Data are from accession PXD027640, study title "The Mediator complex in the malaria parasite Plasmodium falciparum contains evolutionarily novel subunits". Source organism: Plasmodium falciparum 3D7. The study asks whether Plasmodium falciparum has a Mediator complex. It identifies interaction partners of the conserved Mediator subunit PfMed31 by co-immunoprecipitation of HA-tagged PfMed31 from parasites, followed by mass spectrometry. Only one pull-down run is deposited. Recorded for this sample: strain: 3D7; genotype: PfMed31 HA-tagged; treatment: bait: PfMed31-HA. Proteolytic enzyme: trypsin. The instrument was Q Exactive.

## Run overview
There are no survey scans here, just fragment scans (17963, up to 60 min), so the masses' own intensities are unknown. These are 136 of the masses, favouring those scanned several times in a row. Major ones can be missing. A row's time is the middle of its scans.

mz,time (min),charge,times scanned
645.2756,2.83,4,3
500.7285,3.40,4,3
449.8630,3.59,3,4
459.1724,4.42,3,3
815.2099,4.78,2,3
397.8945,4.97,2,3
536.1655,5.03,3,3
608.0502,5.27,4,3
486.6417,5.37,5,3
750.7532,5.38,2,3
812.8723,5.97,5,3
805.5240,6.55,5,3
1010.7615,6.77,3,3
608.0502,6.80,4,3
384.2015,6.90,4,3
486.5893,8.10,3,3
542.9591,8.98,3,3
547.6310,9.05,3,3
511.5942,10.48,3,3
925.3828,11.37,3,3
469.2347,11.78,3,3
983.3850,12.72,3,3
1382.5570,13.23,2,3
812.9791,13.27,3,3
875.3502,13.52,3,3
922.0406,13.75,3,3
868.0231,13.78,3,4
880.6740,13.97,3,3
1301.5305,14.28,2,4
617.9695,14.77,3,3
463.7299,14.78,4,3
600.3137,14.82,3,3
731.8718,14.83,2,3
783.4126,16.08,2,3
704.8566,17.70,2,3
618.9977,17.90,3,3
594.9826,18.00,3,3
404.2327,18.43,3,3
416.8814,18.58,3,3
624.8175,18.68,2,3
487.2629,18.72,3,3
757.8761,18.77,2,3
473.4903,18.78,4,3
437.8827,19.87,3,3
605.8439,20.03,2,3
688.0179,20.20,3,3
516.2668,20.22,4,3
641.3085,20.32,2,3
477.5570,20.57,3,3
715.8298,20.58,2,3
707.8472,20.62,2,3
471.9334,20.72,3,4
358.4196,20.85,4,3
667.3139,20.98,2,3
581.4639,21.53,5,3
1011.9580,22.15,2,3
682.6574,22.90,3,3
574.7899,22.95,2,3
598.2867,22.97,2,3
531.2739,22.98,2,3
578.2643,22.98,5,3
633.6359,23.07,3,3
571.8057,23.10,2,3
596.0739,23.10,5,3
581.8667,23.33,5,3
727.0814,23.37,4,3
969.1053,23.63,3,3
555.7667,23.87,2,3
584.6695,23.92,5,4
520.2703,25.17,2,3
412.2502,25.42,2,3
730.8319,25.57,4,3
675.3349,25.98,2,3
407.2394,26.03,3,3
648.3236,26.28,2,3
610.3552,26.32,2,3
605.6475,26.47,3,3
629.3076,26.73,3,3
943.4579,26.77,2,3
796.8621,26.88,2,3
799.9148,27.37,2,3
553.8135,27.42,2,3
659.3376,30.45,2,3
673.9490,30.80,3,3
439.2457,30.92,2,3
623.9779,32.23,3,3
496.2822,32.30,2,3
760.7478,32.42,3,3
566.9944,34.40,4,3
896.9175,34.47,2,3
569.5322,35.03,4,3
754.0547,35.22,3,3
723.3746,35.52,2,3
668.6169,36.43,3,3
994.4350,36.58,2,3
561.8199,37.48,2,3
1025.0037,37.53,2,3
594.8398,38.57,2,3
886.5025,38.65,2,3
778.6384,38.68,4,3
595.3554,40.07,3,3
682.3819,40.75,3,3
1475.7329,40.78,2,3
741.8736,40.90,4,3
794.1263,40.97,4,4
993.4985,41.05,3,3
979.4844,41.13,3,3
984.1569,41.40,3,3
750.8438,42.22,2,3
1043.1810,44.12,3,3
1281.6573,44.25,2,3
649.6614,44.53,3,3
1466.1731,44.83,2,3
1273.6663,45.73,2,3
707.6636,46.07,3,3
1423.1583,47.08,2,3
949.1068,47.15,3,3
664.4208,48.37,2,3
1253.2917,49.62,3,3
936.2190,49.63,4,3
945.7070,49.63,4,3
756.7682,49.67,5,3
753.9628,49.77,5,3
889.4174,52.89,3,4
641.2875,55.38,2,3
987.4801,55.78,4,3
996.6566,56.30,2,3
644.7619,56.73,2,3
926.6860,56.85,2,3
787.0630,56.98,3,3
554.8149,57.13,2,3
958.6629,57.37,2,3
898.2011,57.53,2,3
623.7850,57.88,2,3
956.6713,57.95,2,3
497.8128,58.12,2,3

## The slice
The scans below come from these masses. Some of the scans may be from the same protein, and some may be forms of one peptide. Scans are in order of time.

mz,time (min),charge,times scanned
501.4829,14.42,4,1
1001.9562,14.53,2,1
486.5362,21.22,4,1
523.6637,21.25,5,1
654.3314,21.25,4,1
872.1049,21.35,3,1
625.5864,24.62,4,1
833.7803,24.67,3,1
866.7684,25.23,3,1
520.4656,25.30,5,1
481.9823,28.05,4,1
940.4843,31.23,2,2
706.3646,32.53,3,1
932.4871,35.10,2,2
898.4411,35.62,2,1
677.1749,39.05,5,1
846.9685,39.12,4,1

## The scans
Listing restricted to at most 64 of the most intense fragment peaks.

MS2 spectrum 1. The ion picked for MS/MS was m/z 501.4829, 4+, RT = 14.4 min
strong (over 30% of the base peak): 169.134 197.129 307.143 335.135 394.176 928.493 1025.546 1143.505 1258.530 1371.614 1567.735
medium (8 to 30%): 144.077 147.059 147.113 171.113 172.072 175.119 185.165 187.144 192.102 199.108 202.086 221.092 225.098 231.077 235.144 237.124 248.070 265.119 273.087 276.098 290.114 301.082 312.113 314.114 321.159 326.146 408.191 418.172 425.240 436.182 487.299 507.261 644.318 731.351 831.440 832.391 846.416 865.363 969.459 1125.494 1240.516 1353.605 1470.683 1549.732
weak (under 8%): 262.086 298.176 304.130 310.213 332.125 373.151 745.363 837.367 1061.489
Putative peptide: NGYTPVLDC[+57.0215]HTSHISC[+71.0371]K [medium]
Peak identities: a2 (144.077); y1 (147.113); b2 (172.072); internal TPV (298.176); y2-17 (304.130); a3 (307.143); internal PVL (310.213); y2 (321.159); internal HTS (326.146); b3 (335.135); y3 (408.191); b4-18 (418.172); internal PVLD (425.240); b4 (436.182); y6 (745.363); y7 (846.416); y9-18 (1125.494); y9 (1143.505); y10-18 (1240.516); y11-18 (1353.605); y11 (1371.614); y12 (1470.683); y13-18 (1549.732); y13 (1567.735)

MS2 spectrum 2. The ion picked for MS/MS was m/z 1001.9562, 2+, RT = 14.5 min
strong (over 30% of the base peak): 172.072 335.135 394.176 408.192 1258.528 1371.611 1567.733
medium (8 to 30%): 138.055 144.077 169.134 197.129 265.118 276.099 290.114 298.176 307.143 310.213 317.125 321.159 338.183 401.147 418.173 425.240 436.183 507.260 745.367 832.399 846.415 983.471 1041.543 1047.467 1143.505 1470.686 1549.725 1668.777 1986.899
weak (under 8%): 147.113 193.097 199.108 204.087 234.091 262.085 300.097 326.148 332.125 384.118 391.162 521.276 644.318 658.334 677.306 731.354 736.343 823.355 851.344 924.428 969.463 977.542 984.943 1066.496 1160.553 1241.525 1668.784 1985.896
Putative peptide: NGYTPVLDC[+57.0215]HTSHISC[+71.0371]K [fairly high]
Peak identities: a2 (144.077); y1 (147.113); internal PV-28 (169.134); b2 (172.072); internal PV (197.129); internal TP (199.108); internal SC[+71.0371]-28 (234.091); internal SC[+71.0371] (262.085); internal YT (265.118); internal TPV (298.176); a3 (307.143); internal PVL (310.213); b3-18 (317.125); y2 (321.159); internal HTS (326.148); b3 (335.135); internal SHI (338.183); y3-17 (391.162); y3 (408.192); b4-18 (418.173); internal PVLD (425.240); b4 (436.183); y4 (521.276); y5 (658.334); y11-18^2 (677.306); y6 (745.367); y7 (846.415); y8 (983.471); y9 (1143.505); b11-17 (1241.525); y11 (1371.611); y12 (1470.686); y13-18 (1549.725); y13 (1567.733); y14 (1668.784)

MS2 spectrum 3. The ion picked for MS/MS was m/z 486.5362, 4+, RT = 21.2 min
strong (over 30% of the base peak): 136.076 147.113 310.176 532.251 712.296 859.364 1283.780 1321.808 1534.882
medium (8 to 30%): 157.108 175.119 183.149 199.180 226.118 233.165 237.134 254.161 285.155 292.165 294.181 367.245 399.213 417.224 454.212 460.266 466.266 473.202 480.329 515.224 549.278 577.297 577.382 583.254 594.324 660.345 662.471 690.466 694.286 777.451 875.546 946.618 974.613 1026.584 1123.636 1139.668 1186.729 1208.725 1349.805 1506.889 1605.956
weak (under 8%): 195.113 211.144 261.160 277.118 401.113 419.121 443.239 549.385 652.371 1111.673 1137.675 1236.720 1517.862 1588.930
Putative peptide: RPYDKPLRIPLQGVYK [high]
Peak identities: imm. Y (136.076); y1 (147.113); internal PL-28 (183.149); internal PL (211.144); b2-17 (237.134); b2 (254.161); internal QGV (285.155); y2-18 (292.165); y2 (310.176); internal PLR (367.245); b3-18 (399.213); b3 (417.224); y4 (466.266); internal PLRI (480.329); b4-17 (515.224); b4 (532.251); y5-17 (577.297); internal PLRIP (577.382); y5 (594.324); b5 (660.345); internal PLRIPL (690.466); b8 (1026.584); a9 (1111.673); b9 (1139.668); y10 (1186.729); a10 (1208.725); b10 (1236.720); y11 (1283.780); a11 (1321.808); b11 (1349.805); a13 (1506.889); b13-17 (1517.862); b13 (1534.882)

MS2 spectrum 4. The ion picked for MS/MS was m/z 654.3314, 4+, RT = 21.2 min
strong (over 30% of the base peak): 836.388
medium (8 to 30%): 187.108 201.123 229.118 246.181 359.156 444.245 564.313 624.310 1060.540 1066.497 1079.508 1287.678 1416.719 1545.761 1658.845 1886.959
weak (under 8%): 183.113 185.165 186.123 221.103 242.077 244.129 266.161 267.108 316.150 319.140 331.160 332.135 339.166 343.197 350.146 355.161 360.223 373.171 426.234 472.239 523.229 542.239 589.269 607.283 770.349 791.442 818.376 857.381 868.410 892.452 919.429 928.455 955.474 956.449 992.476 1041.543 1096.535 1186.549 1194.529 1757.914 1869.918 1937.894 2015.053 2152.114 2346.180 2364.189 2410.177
Putative peptide: SVEM[+15.9949]HKEVLEEARPGDNIGFNVK [high]
Peak identities: b2 (187.108); y2 (246.181); b3 (316.150); internal GFN (319.140); y3-17 (343.197); y3 (360.223); internal EM[+15.9949]HK (542.239); y5 (564.313); y7 (791.442); b7 (857.381); b8-64 (892.452); a8 (928.455); b8 (956.449); y10 (1060.540); y12 (1287.678); y13 (1416.719); y14 (1545.761); y15 (1658.845); y16 (1757.914); y17-17 (1869.918); y17 (1886.959); b17 (1937.894); y18 (2015.053); y19 (2152.114); y21-64 (2364.189); y21-18 (2410.177)

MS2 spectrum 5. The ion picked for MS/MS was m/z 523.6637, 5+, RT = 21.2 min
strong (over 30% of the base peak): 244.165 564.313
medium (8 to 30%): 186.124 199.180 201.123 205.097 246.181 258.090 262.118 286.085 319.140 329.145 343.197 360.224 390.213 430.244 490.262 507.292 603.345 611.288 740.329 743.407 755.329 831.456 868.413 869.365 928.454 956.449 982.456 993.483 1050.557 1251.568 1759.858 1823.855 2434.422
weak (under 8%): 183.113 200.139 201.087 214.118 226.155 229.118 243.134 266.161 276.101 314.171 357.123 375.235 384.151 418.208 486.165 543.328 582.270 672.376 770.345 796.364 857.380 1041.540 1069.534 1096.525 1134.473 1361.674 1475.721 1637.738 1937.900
The same neutral mass as scan 4, at another charge and at about the same time. The peaks in common include scan 4's b7, b8, b17, y2, y3 and y5.
Putative peptide: SVEM[+15.9949]HKEVLEEARPGDNIGFNVK [fairly high]
Peak identities: y2 (246.181); internal GFN (319.140); y3-17 (343.197); y3 (360.224); internal PGDN (384.151); internal GFNV (418.208); y4-17 (490.262); y4 (507.292); y5 (564.313); b7 (857.380); a8 (928.454); b8 (956.449); a9 (1041.540); b9 (1069.534); b16-64 (1759.858); b16 (1823.855); b17 (1937.900)

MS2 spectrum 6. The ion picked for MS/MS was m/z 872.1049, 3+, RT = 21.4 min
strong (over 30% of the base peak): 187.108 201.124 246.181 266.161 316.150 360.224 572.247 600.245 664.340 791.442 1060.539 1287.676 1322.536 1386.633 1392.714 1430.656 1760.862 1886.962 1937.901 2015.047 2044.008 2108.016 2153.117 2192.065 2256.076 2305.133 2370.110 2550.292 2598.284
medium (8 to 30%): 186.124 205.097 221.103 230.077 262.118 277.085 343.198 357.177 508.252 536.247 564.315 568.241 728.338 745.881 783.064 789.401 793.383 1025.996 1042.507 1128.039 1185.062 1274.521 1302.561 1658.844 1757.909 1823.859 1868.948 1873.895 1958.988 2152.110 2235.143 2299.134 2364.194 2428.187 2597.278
The same neutral mass as scan 4, in a different charge state and at about the same time. Shared peaks include that scan's y7, y10, y12, y15, y16, y17, y18 and y19.
Putative peptide: SVEM[+15.9949]HKEVLEEARPGDNIGFNVK [high]
Peak identities: b2 (187.108); y2 (246.181); b3 (316.150); y3-17 (343.198); y3 (360.224); b5-64 (536.247); y5 (564.315); a5 (572.247); b5 (600.245); b6-64 (664.340); b6 (728.338); y7 (791.442); b7-64 (793.383); b18^2 (1025.996); y10 (1060.539); b20^2 (1128.039); b21^2 (1185.062); y12 (1287.676); y15 (1658.844); y16 (1757.909); b16 (1823.859); y17-18 (1868.948); b17-64 (1873.895); y17 (1886.962); b17 (1937.901); y18 (2015.047); b19-64 (2044.008); b19 (2108.016); y19 (2152.110); y19 13C (2153.117); y20-64 (2235.143); y20 (2299.134); y21-64 (2364.194); y21 (2428.187)

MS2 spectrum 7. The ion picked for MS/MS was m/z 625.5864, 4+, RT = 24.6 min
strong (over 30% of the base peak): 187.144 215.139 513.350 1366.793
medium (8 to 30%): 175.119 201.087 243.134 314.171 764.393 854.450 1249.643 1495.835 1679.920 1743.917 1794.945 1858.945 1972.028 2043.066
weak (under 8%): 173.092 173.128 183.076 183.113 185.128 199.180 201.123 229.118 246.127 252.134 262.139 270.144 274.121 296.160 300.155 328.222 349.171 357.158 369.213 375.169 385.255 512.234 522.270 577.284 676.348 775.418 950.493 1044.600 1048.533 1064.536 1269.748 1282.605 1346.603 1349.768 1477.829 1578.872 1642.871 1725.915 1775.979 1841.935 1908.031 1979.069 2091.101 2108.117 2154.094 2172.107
Putative peptide: TLIEALDTM[+15.9949]EPPKRPYDKPLR [high]
Peak identities: internal EA-28 (173.092); y1 (175.119); internal EA-18 (183.076); internal AL (185.128); a2 (187.144); internal EA (201.087); internal LD-28 (201.123); b2 (215.139); internal LD (229.118); internal IE (243.134); internal IEA-18 (296.160); internal ALD (300.155); internal IEA (314.171); b3 (328.222); y3 (385.255); y4 (513.350); y8 (1044.600); y10 (1269.748); y11-17 (1349.768); y11 (1366.793); y12-18 (1477.829); y12 (1495.835); y13-64 (1578.872); y13 (1642.871); y14-64 (1679.920); y14-18 (1725.915); y14 (1743.917); y15-64 (1794.945); y15 (1858.945); y16-64 (1908.031); y16 (1972.028); y17-64 (1979.069); y17 (2043.066); y18-64 (2108.117); y18-18 (2154.094); y18 (2172.107)

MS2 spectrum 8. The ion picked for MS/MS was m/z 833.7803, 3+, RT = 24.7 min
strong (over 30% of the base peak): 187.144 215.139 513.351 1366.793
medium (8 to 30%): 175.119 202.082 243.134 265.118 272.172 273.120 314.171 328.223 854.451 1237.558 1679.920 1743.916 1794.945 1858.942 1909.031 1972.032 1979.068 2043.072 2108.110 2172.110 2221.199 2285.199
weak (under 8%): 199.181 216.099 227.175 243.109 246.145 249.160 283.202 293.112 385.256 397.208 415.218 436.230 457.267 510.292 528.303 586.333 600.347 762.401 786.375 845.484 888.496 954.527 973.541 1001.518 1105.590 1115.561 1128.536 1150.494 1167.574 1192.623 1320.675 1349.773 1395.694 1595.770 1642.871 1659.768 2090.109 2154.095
The same neutral mass as scan 7, at another charge and at about the same time. Shared peaks include that scan's y4, y11, y13, y14, y15, y16, y17 and y18.
Putative peptide: TLIEALDTM[+15.9949]EPPKRPYDKPLR [high]
Peak identities: y1 (175.119); a2 (187.144); internal LI-28 (199.181); b2 (215.139); internal LI (227.175); internal IE (243.134); internal IEA (314.171); b3 (328.223); y3 (385.256); b4 (457.267); b5-18 (510.292); y4 (513.351); b5 (528.303); y19^3 (762.401); y7 (888.496); y11-17 (1349.773); y11 (1366.793); y13 (1642.871); y14-64 (1679.920); y14 (1743.916); y15-64 (1794.945); y15 (1858.942); y16 (1972.032); y17-64 (1979.068); y17 (2043.072); y18-64 (2108.110); y18-18 (2154.095); y18 (2172.110); y19-64 (2221.199); y19 (2285.199)

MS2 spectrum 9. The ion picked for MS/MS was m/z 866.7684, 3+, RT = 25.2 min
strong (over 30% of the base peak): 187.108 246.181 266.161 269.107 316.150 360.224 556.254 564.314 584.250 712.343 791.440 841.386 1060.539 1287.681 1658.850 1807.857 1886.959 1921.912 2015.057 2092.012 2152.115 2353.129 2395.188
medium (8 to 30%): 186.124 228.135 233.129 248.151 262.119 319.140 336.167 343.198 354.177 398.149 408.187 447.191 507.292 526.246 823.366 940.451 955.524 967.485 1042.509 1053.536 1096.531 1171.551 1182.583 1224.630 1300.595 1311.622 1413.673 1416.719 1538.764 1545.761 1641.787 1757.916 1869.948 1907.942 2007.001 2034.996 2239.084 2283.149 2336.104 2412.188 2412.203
Compared with scan 5, this peptide measures about 16.00 Da lighter. Recurring here: that scan's y2, y3, y4 and y5. Shifted by that mass: scan 5's b7 to 841.386, b8 to 940.451, b9 to 1053.536, b16 to 1807.857, b17 to 1921.912.
Putative peptide: SVEMHKEVLEEARPGDNIGFNVK [high]
Peak identities: b2 (187.108); internal NI (228.135); y2 (246.181); internal FN (262.119); internal HK (266.161); internal MH (269.107); b3 (316.150); internal GFN (319.140); y3-17 (343.198); y3 (360.224); internal EMH (398.149); b4 (447.191); y4 (507.292); internal EMHK (526.246); a5 (556.254); y5 (564.314); b5 (584.250); b6 (712.343); y7 (791.440); b7 (841.386); b8 (940.451); b9 (1053.536); y10 (1060.539); b10 (1182.583); y12 (1287.681); b11 (1311.622); y13 (1416.719); b13 (1538.764); y14 (1545.761); y15 (1658.850); y16 (1757.916); b16 (1807.857); y17-17 (1869.948); y17 (1886.959); b17 (1921.912); a18 (2007.001); y18 (2015.057); b18 (2034.996); b19 (2092.012); y19 (2152.115); b20 (2239.084); y20 (2283.149); b21-17 (2336.104); b21 (2353.129); y21-17 (2395.188); y21 (2412.203)

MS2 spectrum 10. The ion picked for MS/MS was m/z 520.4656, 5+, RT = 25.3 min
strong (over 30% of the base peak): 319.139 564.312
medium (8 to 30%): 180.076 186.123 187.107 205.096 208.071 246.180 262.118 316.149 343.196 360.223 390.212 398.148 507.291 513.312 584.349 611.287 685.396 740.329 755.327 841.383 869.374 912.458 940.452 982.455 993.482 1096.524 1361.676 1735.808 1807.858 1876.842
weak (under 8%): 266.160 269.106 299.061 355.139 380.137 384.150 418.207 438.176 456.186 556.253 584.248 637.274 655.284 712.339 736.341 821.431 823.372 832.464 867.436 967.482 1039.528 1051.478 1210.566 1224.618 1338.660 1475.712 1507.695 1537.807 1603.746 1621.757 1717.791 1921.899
The same neutral mass as scan 9, in a different charge state and at about the same time. Shared peaks include scan 9's b7, b8, b16, b17, y2, y3, y4 and y5.
Putative peptide: SVEMHKEVLEEARPGDNIGFNVK [high]
Peak identities: b2 (187.107); y2 (246.180); b3 (316.149); internal GFN (319.139); y3-17 (343.196); y3 (360.223); internal EMH-18 (380.137); internal PGDN (384.150); internal EMH (398.148); internal GFNV (418.207); y4 (507.291); a5 (556.253); y5 (564.312); b5 (584.248); b6 (712.339); b7-18 (823.372); b7 (841.383); a8 (912.458); b8 (940.452); b16 (1807.858); b17 (1921.899)

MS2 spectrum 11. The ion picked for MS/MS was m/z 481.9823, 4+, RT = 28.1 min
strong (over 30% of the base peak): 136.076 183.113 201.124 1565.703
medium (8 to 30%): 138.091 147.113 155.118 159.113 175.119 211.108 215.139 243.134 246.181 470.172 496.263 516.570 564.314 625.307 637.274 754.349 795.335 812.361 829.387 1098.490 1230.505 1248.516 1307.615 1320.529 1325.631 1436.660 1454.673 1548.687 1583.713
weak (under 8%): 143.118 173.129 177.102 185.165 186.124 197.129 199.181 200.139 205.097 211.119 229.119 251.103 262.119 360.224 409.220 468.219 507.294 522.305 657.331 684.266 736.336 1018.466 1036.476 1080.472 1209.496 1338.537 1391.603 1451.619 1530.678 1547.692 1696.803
Against scan 9, this peptide measures about 673.38 Da lighter. Shared peaks include that scan's y2, y3, y4 and y5. Moved by the same mass: that scan's b17 to 1248.516 (b11 here), b20 to 1565.703 (b14 here).
Putative peptide: EVLEEARPGDNIGFNVK with a calcium ion in place of two protons (+37.947 Da) (unlocalised) [fairly high]
Peak identities: y1 (147.113); a2 (201.124); b2-18 (211.108); b2 (229.119); y2 (246.181); y3 (360.224); y4 (507.294); y5 (564.314); y10-18 (1080.472); y10 (1098.490); b11-18 (1230.505); b11 (1248.516); y12-18 (1307.615); y12 (1325.631); y13-18 (1436.660); y13 (1454.673); b14-18 (1547.692); b14 (1565.703); y14 (1583.713); y15 (1696.803)

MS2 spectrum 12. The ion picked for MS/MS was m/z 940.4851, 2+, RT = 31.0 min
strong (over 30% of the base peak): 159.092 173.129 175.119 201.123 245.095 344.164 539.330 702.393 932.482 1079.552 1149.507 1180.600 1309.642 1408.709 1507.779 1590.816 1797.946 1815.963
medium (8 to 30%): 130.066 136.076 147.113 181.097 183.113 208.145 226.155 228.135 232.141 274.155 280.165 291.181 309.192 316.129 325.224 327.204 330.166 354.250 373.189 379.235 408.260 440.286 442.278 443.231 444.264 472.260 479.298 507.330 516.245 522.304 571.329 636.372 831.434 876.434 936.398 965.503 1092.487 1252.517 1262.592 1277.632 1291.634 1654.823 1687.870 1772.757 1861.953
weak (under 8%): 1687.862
Putative peptide: KPM[+15.9949]VVETFTEYPPLGR [high]
Peak identities: imm. Y (136.076); y1 (175.119); b2-18 (208.145); b2 (226.155); y2 (232.141); internal PM[+15.9949] (245.095); b3-64 (309.192); internal VET (330.166); internal PM[+15.9949]V (344.164); b3 (373.189); b4-64 (408.260); y4 (442.278); internal PM[+15.9949]VV (443.231); a4 (444.264); b4 (472.260); b5-64 (507.330); y5-17 (522.304); y5 (539.330); b5 (571.329); b6-64 (636.372); y6 (702.393); y7 (831.434); y15^2 (876.434); y8 (932.482); y9 (1079.552); y10 (1180.600); y11-18 (1291.634); y11 (1309.642); y12 (1408.709); y13 (1507.779); y14-64 (1590.816); y14 (1654.823); y15-64 (1687.870)

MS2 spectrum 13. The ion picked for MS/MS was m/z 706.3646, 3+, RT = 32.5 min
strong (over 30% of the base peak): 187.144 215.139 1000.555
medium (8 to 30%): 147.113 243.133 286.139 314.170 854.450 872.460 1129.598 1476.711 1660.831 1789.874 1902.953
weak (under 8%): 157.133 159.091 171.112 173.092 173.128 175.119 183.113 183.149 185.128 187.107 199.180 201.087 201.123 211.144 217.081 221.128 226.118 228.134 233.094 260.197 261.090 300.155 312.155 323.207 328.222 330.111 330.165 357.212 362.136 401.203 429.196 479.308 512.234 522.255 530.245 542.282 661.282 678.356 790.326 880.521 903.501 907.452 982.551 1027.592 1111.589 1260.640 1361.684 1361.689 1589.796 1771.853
Against scan 7, this peptide measures about 382.24 Da lighter. The peaks in common include that scan's b2 and b3. Moved by the same mass: that scan's y13 to 1260.640 (y10 here), y14 to 1361.689 (y11 here), y15 to 1476.711 (y12 here), y16 to 1589.796 (y13 here), y17 to 1660.831 (y14 here).
Putative peptide: TLIEALDTMEPPKRPYDK [fairly high]
Peak identities: y1 (147.113); internal AL-28 (157.133); internal EA-28 (173.092); internal AL (185.128); a2 (187.144); internal EA (201.087); b2 (215.139); internal DT (217.081); internal TM (233.094); internal IE (243.133); internal ME (261.090); internal ALD (300.155); internal LDT-18 (312.155); internal IEA (314.170); internal PPK (323.207); b3 (328.222); internal LDT (330.165); internal TME (362.136); internal ALDT (401.203); internal EALD (429.196); internal PPKR (479.308); y4 (522.255); y5 (678.356); y7 (903.501); y8-18 (982.551); y8 (1000.555); y9-18 (1111.589); y9 (1129.598); y10 (1260.640); y11 (1361.689); y12 (1476.711); y13 (1589.796); y14 (1660.831); y15-18 (1771.853); y15 (1789.874); y16 (1902.953)

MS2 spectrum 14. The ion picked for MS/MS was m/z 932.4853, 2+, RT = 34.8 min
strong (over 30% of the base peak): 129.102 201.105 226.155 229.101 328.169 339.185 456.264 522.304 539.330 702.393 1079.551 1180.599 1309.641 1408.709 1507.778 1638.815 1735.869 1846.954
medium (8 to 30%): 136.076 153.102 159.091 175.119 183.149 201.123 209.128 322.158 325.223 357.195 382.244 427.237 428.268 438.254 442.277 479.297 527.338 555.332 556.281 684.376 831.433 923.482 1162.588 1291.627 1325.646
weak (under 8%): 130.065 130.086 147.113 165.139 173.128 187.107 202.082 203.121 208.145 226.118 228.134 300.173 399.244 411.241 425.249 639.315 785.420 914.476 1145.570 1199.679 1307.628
Compared with scan 12, the neutral mass is about 16.00 Da lighter. The peaks in common include that scan's y5, y6, y7, y9, y10, y11, y12 and y13. Moved by the same mass: that scan's b3 to 357.195, b4 to 456.264, b5 to 555.332, y14 to 1638.815.
Putative peptide: KPMVVETFTEYPPLGR [high]
Peak identities: imm. Y (136.076); y1 (175.119); internal PM-28 (201.105); b2-18 (208.145); b2-17 (209.128); b2 (226.155); internal PM (229.101); internal PMV (328.169); b3-18 (339.185); b3 (357.195); y4-17 (425.249); internal PMVV (427.237); a4 (428.268); b4-18 (438.254); y4 (442.277); b4 (456.264); y5-17 (522.304); a5 (527.338); y5 (539.330); b5 (555.332); internal PMVVE (556.281); b6 (684.376); y6 (702.393); b7 (785.420); y7 (831.433); b8-18 (914.476); p-18^2 (923.482); y9 (1079.551); b10 (1162.588); y10 (1180.599); y11-18 (1291.627); b11-18 (1307.628); y11 (1309.641); b11 (1325.646); y12 (1408.709); y13 (1507.778); y14 (1638.815); y15 (1735.869)

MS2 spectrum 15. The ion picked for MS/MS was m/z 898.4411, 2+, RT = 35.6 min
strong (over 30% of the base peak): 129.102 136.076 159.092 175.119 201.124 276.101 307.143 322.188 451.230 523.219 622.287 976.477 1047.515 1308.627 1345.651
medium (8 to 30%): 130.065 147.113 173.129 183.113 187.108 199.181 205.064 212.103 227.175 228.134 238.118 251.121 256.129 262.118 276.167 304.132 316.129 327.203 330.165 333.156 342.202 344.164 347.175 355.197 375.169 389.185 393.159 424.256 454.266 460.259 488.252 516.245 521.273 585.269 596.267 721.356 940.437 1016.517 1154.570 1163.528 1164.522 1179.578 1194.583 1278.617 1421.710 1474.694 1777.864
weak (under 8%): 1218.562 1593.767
Putative peptide: AGM[+15.9949]VLNFAPSAVVSEC[+57.0215]K [high]
Peak identities: y1-18 (129.102); y1 (147.113); b3-64 (212.103); internal APS-18 (238.118); internal APS (256.129); b3 (276.101); internal GM[+15.9949]V (304.132); y2 (307.143); internal VLN (327.203); internal NFA (333.156); a4 (347.175); internal PSAV (355.197); b4 (375.169); b5-64 (424.256); internal PSAVV (454.266); a5 (460.259); b5 (488.252); y4 (523.219); b6-17 (585.269); y5 (622.287); y6 (721.356); y9 (976.477); y10 (1047.515); y11 (1194.583); y12 (1308.627); y13 (1421.710)

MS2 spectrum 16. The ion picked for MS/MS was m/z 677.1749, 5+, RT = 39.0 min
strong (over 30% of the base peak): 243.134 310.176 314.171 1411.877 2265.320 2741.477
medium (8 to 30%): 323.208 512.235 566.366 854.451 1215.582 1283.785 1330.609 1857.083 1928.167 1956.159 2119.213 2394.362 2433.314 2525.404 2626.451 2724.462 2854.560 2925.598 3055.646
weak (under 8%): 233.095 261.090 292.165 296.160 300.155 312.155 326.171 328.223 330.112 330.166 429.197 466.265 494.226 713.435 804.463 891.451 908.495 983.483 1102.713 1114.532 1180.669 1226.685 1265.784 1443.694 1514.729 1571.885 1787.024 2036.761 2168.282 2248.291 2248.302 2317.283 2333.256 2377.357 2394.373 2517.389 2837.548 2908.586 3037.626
Compared with scan 13, the neutral mass is about 1264.77 Da heavier. Recurring here: scan 13's b3. Shifted by that mass: that scan's y1 to 1411.877 (y12 here), y4 to 1787.024 (y15 here), y7 to 2168.282 (y18 here), y8 to 2265.320 (y19 here), y9 to 2394.362 (y20 here).
Putative peptide: TLIEALDTMEPPKRPYDKPLRIPLQGVYK [high]
Peak identities: internal TM (233.095); internal IE (243.134); internal ME (261.090); y2-18 (292.165); internal IEA-18 (296.160); internal ALD (300.155); y2 (310.176); internal LDT-18 (312.155); internal IEA (314.171); internal PPK (323.208); b3 (328.223); internal LDT (330.166); internal EALD (429.197); y4 (466.265); y7 (804.463); y11 (1283.785); y12 (1411.877); y15 (1787.024); y18 (2168.282); y19-17 (2248.302); y19 (2265.320); y20 (2394.362); y21 (2525.404); y22 (2626.451); y23-17 (2724.462); y23 (2741.477); y24-17 (2837.548); y24 (2854.560); y25-17 (2908.586); y25 (2925.598); y26-17 (3037.626); b27-17 (3055.646)

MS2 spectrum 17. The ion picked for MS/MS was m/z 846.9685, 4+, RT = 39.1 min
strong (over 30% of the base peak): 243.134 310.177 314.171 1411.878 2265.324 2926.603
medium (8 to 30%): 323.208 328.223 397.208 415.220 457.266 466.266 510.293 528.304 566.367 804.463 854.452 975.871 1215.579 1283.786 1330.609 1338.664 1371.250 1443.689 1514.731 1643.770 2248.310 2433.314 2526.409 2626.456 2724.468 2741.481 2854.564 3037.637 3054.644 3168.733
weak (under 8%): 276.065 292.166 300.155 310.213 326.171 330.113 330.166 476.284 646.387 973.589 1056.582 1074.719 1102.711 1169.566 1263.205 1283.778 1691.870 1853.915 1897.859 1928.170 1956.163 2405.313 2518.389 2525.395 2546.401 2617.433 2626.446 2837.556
Putative peptide: TLIEALDTMEPPKRPYDKPLRIPLQGVYK at M+3 [fairly high]
Peak identities: internal IE (243.134); y2-18 (292.166); internal ALD (300.155); y2 (310.177); b3-18 (310.213); internal IEA (314.171); internal PPK (323.208); b3 (328.223); internal LDT (330.166); b4 (457.266); y4 (466.266); b5-18 (510.293); b5 (528.304); y7 (804.463); y25^3 (975.871); y27^3 (1056.582); y21^2 (1263.205); y11 (1283.786); y23^2 (1371.250); y12 (1411.878); y19-17 (2248.310); y19 (2265.324); y21 (2525.395); y21 13C (2526.409); y22 (2626.456); y23-17 (2724.468); y23 (2741.481); y24-17 (2837.556); y24 (2854.564); y26-17 (3037.637); y26 (3054.644)

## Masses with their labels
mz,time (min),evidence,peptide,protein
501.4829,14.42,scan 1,NGYTPVLDC[+57.0215]HTSHISC[+71.0371]K (uncertain),"Elongation factor 1-alpha (Q8I0P6), if the peptide is right"
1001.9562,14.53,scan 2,NGYTPVLDC[+57.0215]HTSHISC[+71.0371]K,Elongation factor 1-alpha (Q8I0P6)
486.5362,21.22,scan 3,RPYDKPLRIPLQGVYK,Elongation factor 1-alpha (Q8I0P6)
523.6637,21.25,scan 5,SVEM[+15.9949]HKEVLEEARPGDNIGFNVK,Elongation factor 1-alpha (Q8I0P6)
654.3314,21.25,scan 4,SVEM[+15.9949]HKEVLEEARPGDNIGFNVK,Elongation factor 1-alpha (Q8I0P6)
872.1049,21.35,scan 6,SVEM[+15.9949]HKEVLEEARPGDNIGFNVK,Elongation factor 1-alpha (Q8I0P6)
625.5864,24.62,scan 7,TLIEALDTM[+15.9949]EPPKRPYDKPLR,Elongation factor 1-alpha (Q8I0P6)
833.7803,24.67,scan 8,TLIEALDTM[+15.9949]EPPKRPYDKPLR,Elongation factor 1-alpha (Q8I0P6)
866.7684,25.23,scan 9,SVEMHKEVLEEARPGDNIGFNVK,Elongation factor 1-alpha (Q8I0P6)
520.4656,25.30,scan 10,SVEMHKEVLEEARPGDNIGFNVK,Elongation factor 1-alpha (Q8I0P6)
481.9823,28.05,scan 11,"EVLEEARPGDNIGFNVK and a calcium ion in place of two protons (+37.947 Da), position not fixed by the fragments",Elongation factor 1-alpha (Q8I0P6)
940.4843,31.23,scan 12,KPM[+15.9949]VVETFTEYPPLGR,Elongation factor 1-alpha (Q8I0P6)
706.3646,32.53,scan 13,TLIEALDTMEPPKRPYDK,Elongation factor 1-alpha (Q8I0P6)
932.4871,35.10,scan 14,KPMVVETFTEYPPLGR,Elongation factor 1-alpha (Q8I0P6)
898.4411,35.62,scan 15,AGM[+15.9949]VLNFAPSAVVSEC[+57.0215]K,Elongation factor 1-alpha (Q8I0P6)
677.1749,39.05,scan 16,TLIEALDTMEPPKRPYDKPLRIPLQGVYK,Elongation factor 1-alpha (Q8I0P6)
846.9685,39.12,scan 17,TLIEALDTMEPPKRPYDKPLRIPLQGVYK at M+3,Elongation factor 1-alpha (Q8I0P6)

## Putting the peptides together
- Scans 2, 3, 4, 5, 6, 7, 8, 9, 10, 11, 12, 13, 14, 15, 16 and 17: 9 peptides of Elongation factor 1-alpha (PF3D7_1357000, Q8I0P6). These scans cover residues 213-241, 260-299, 341-357 and 394-409 of its 443 residues. Scan 1 may belong here too.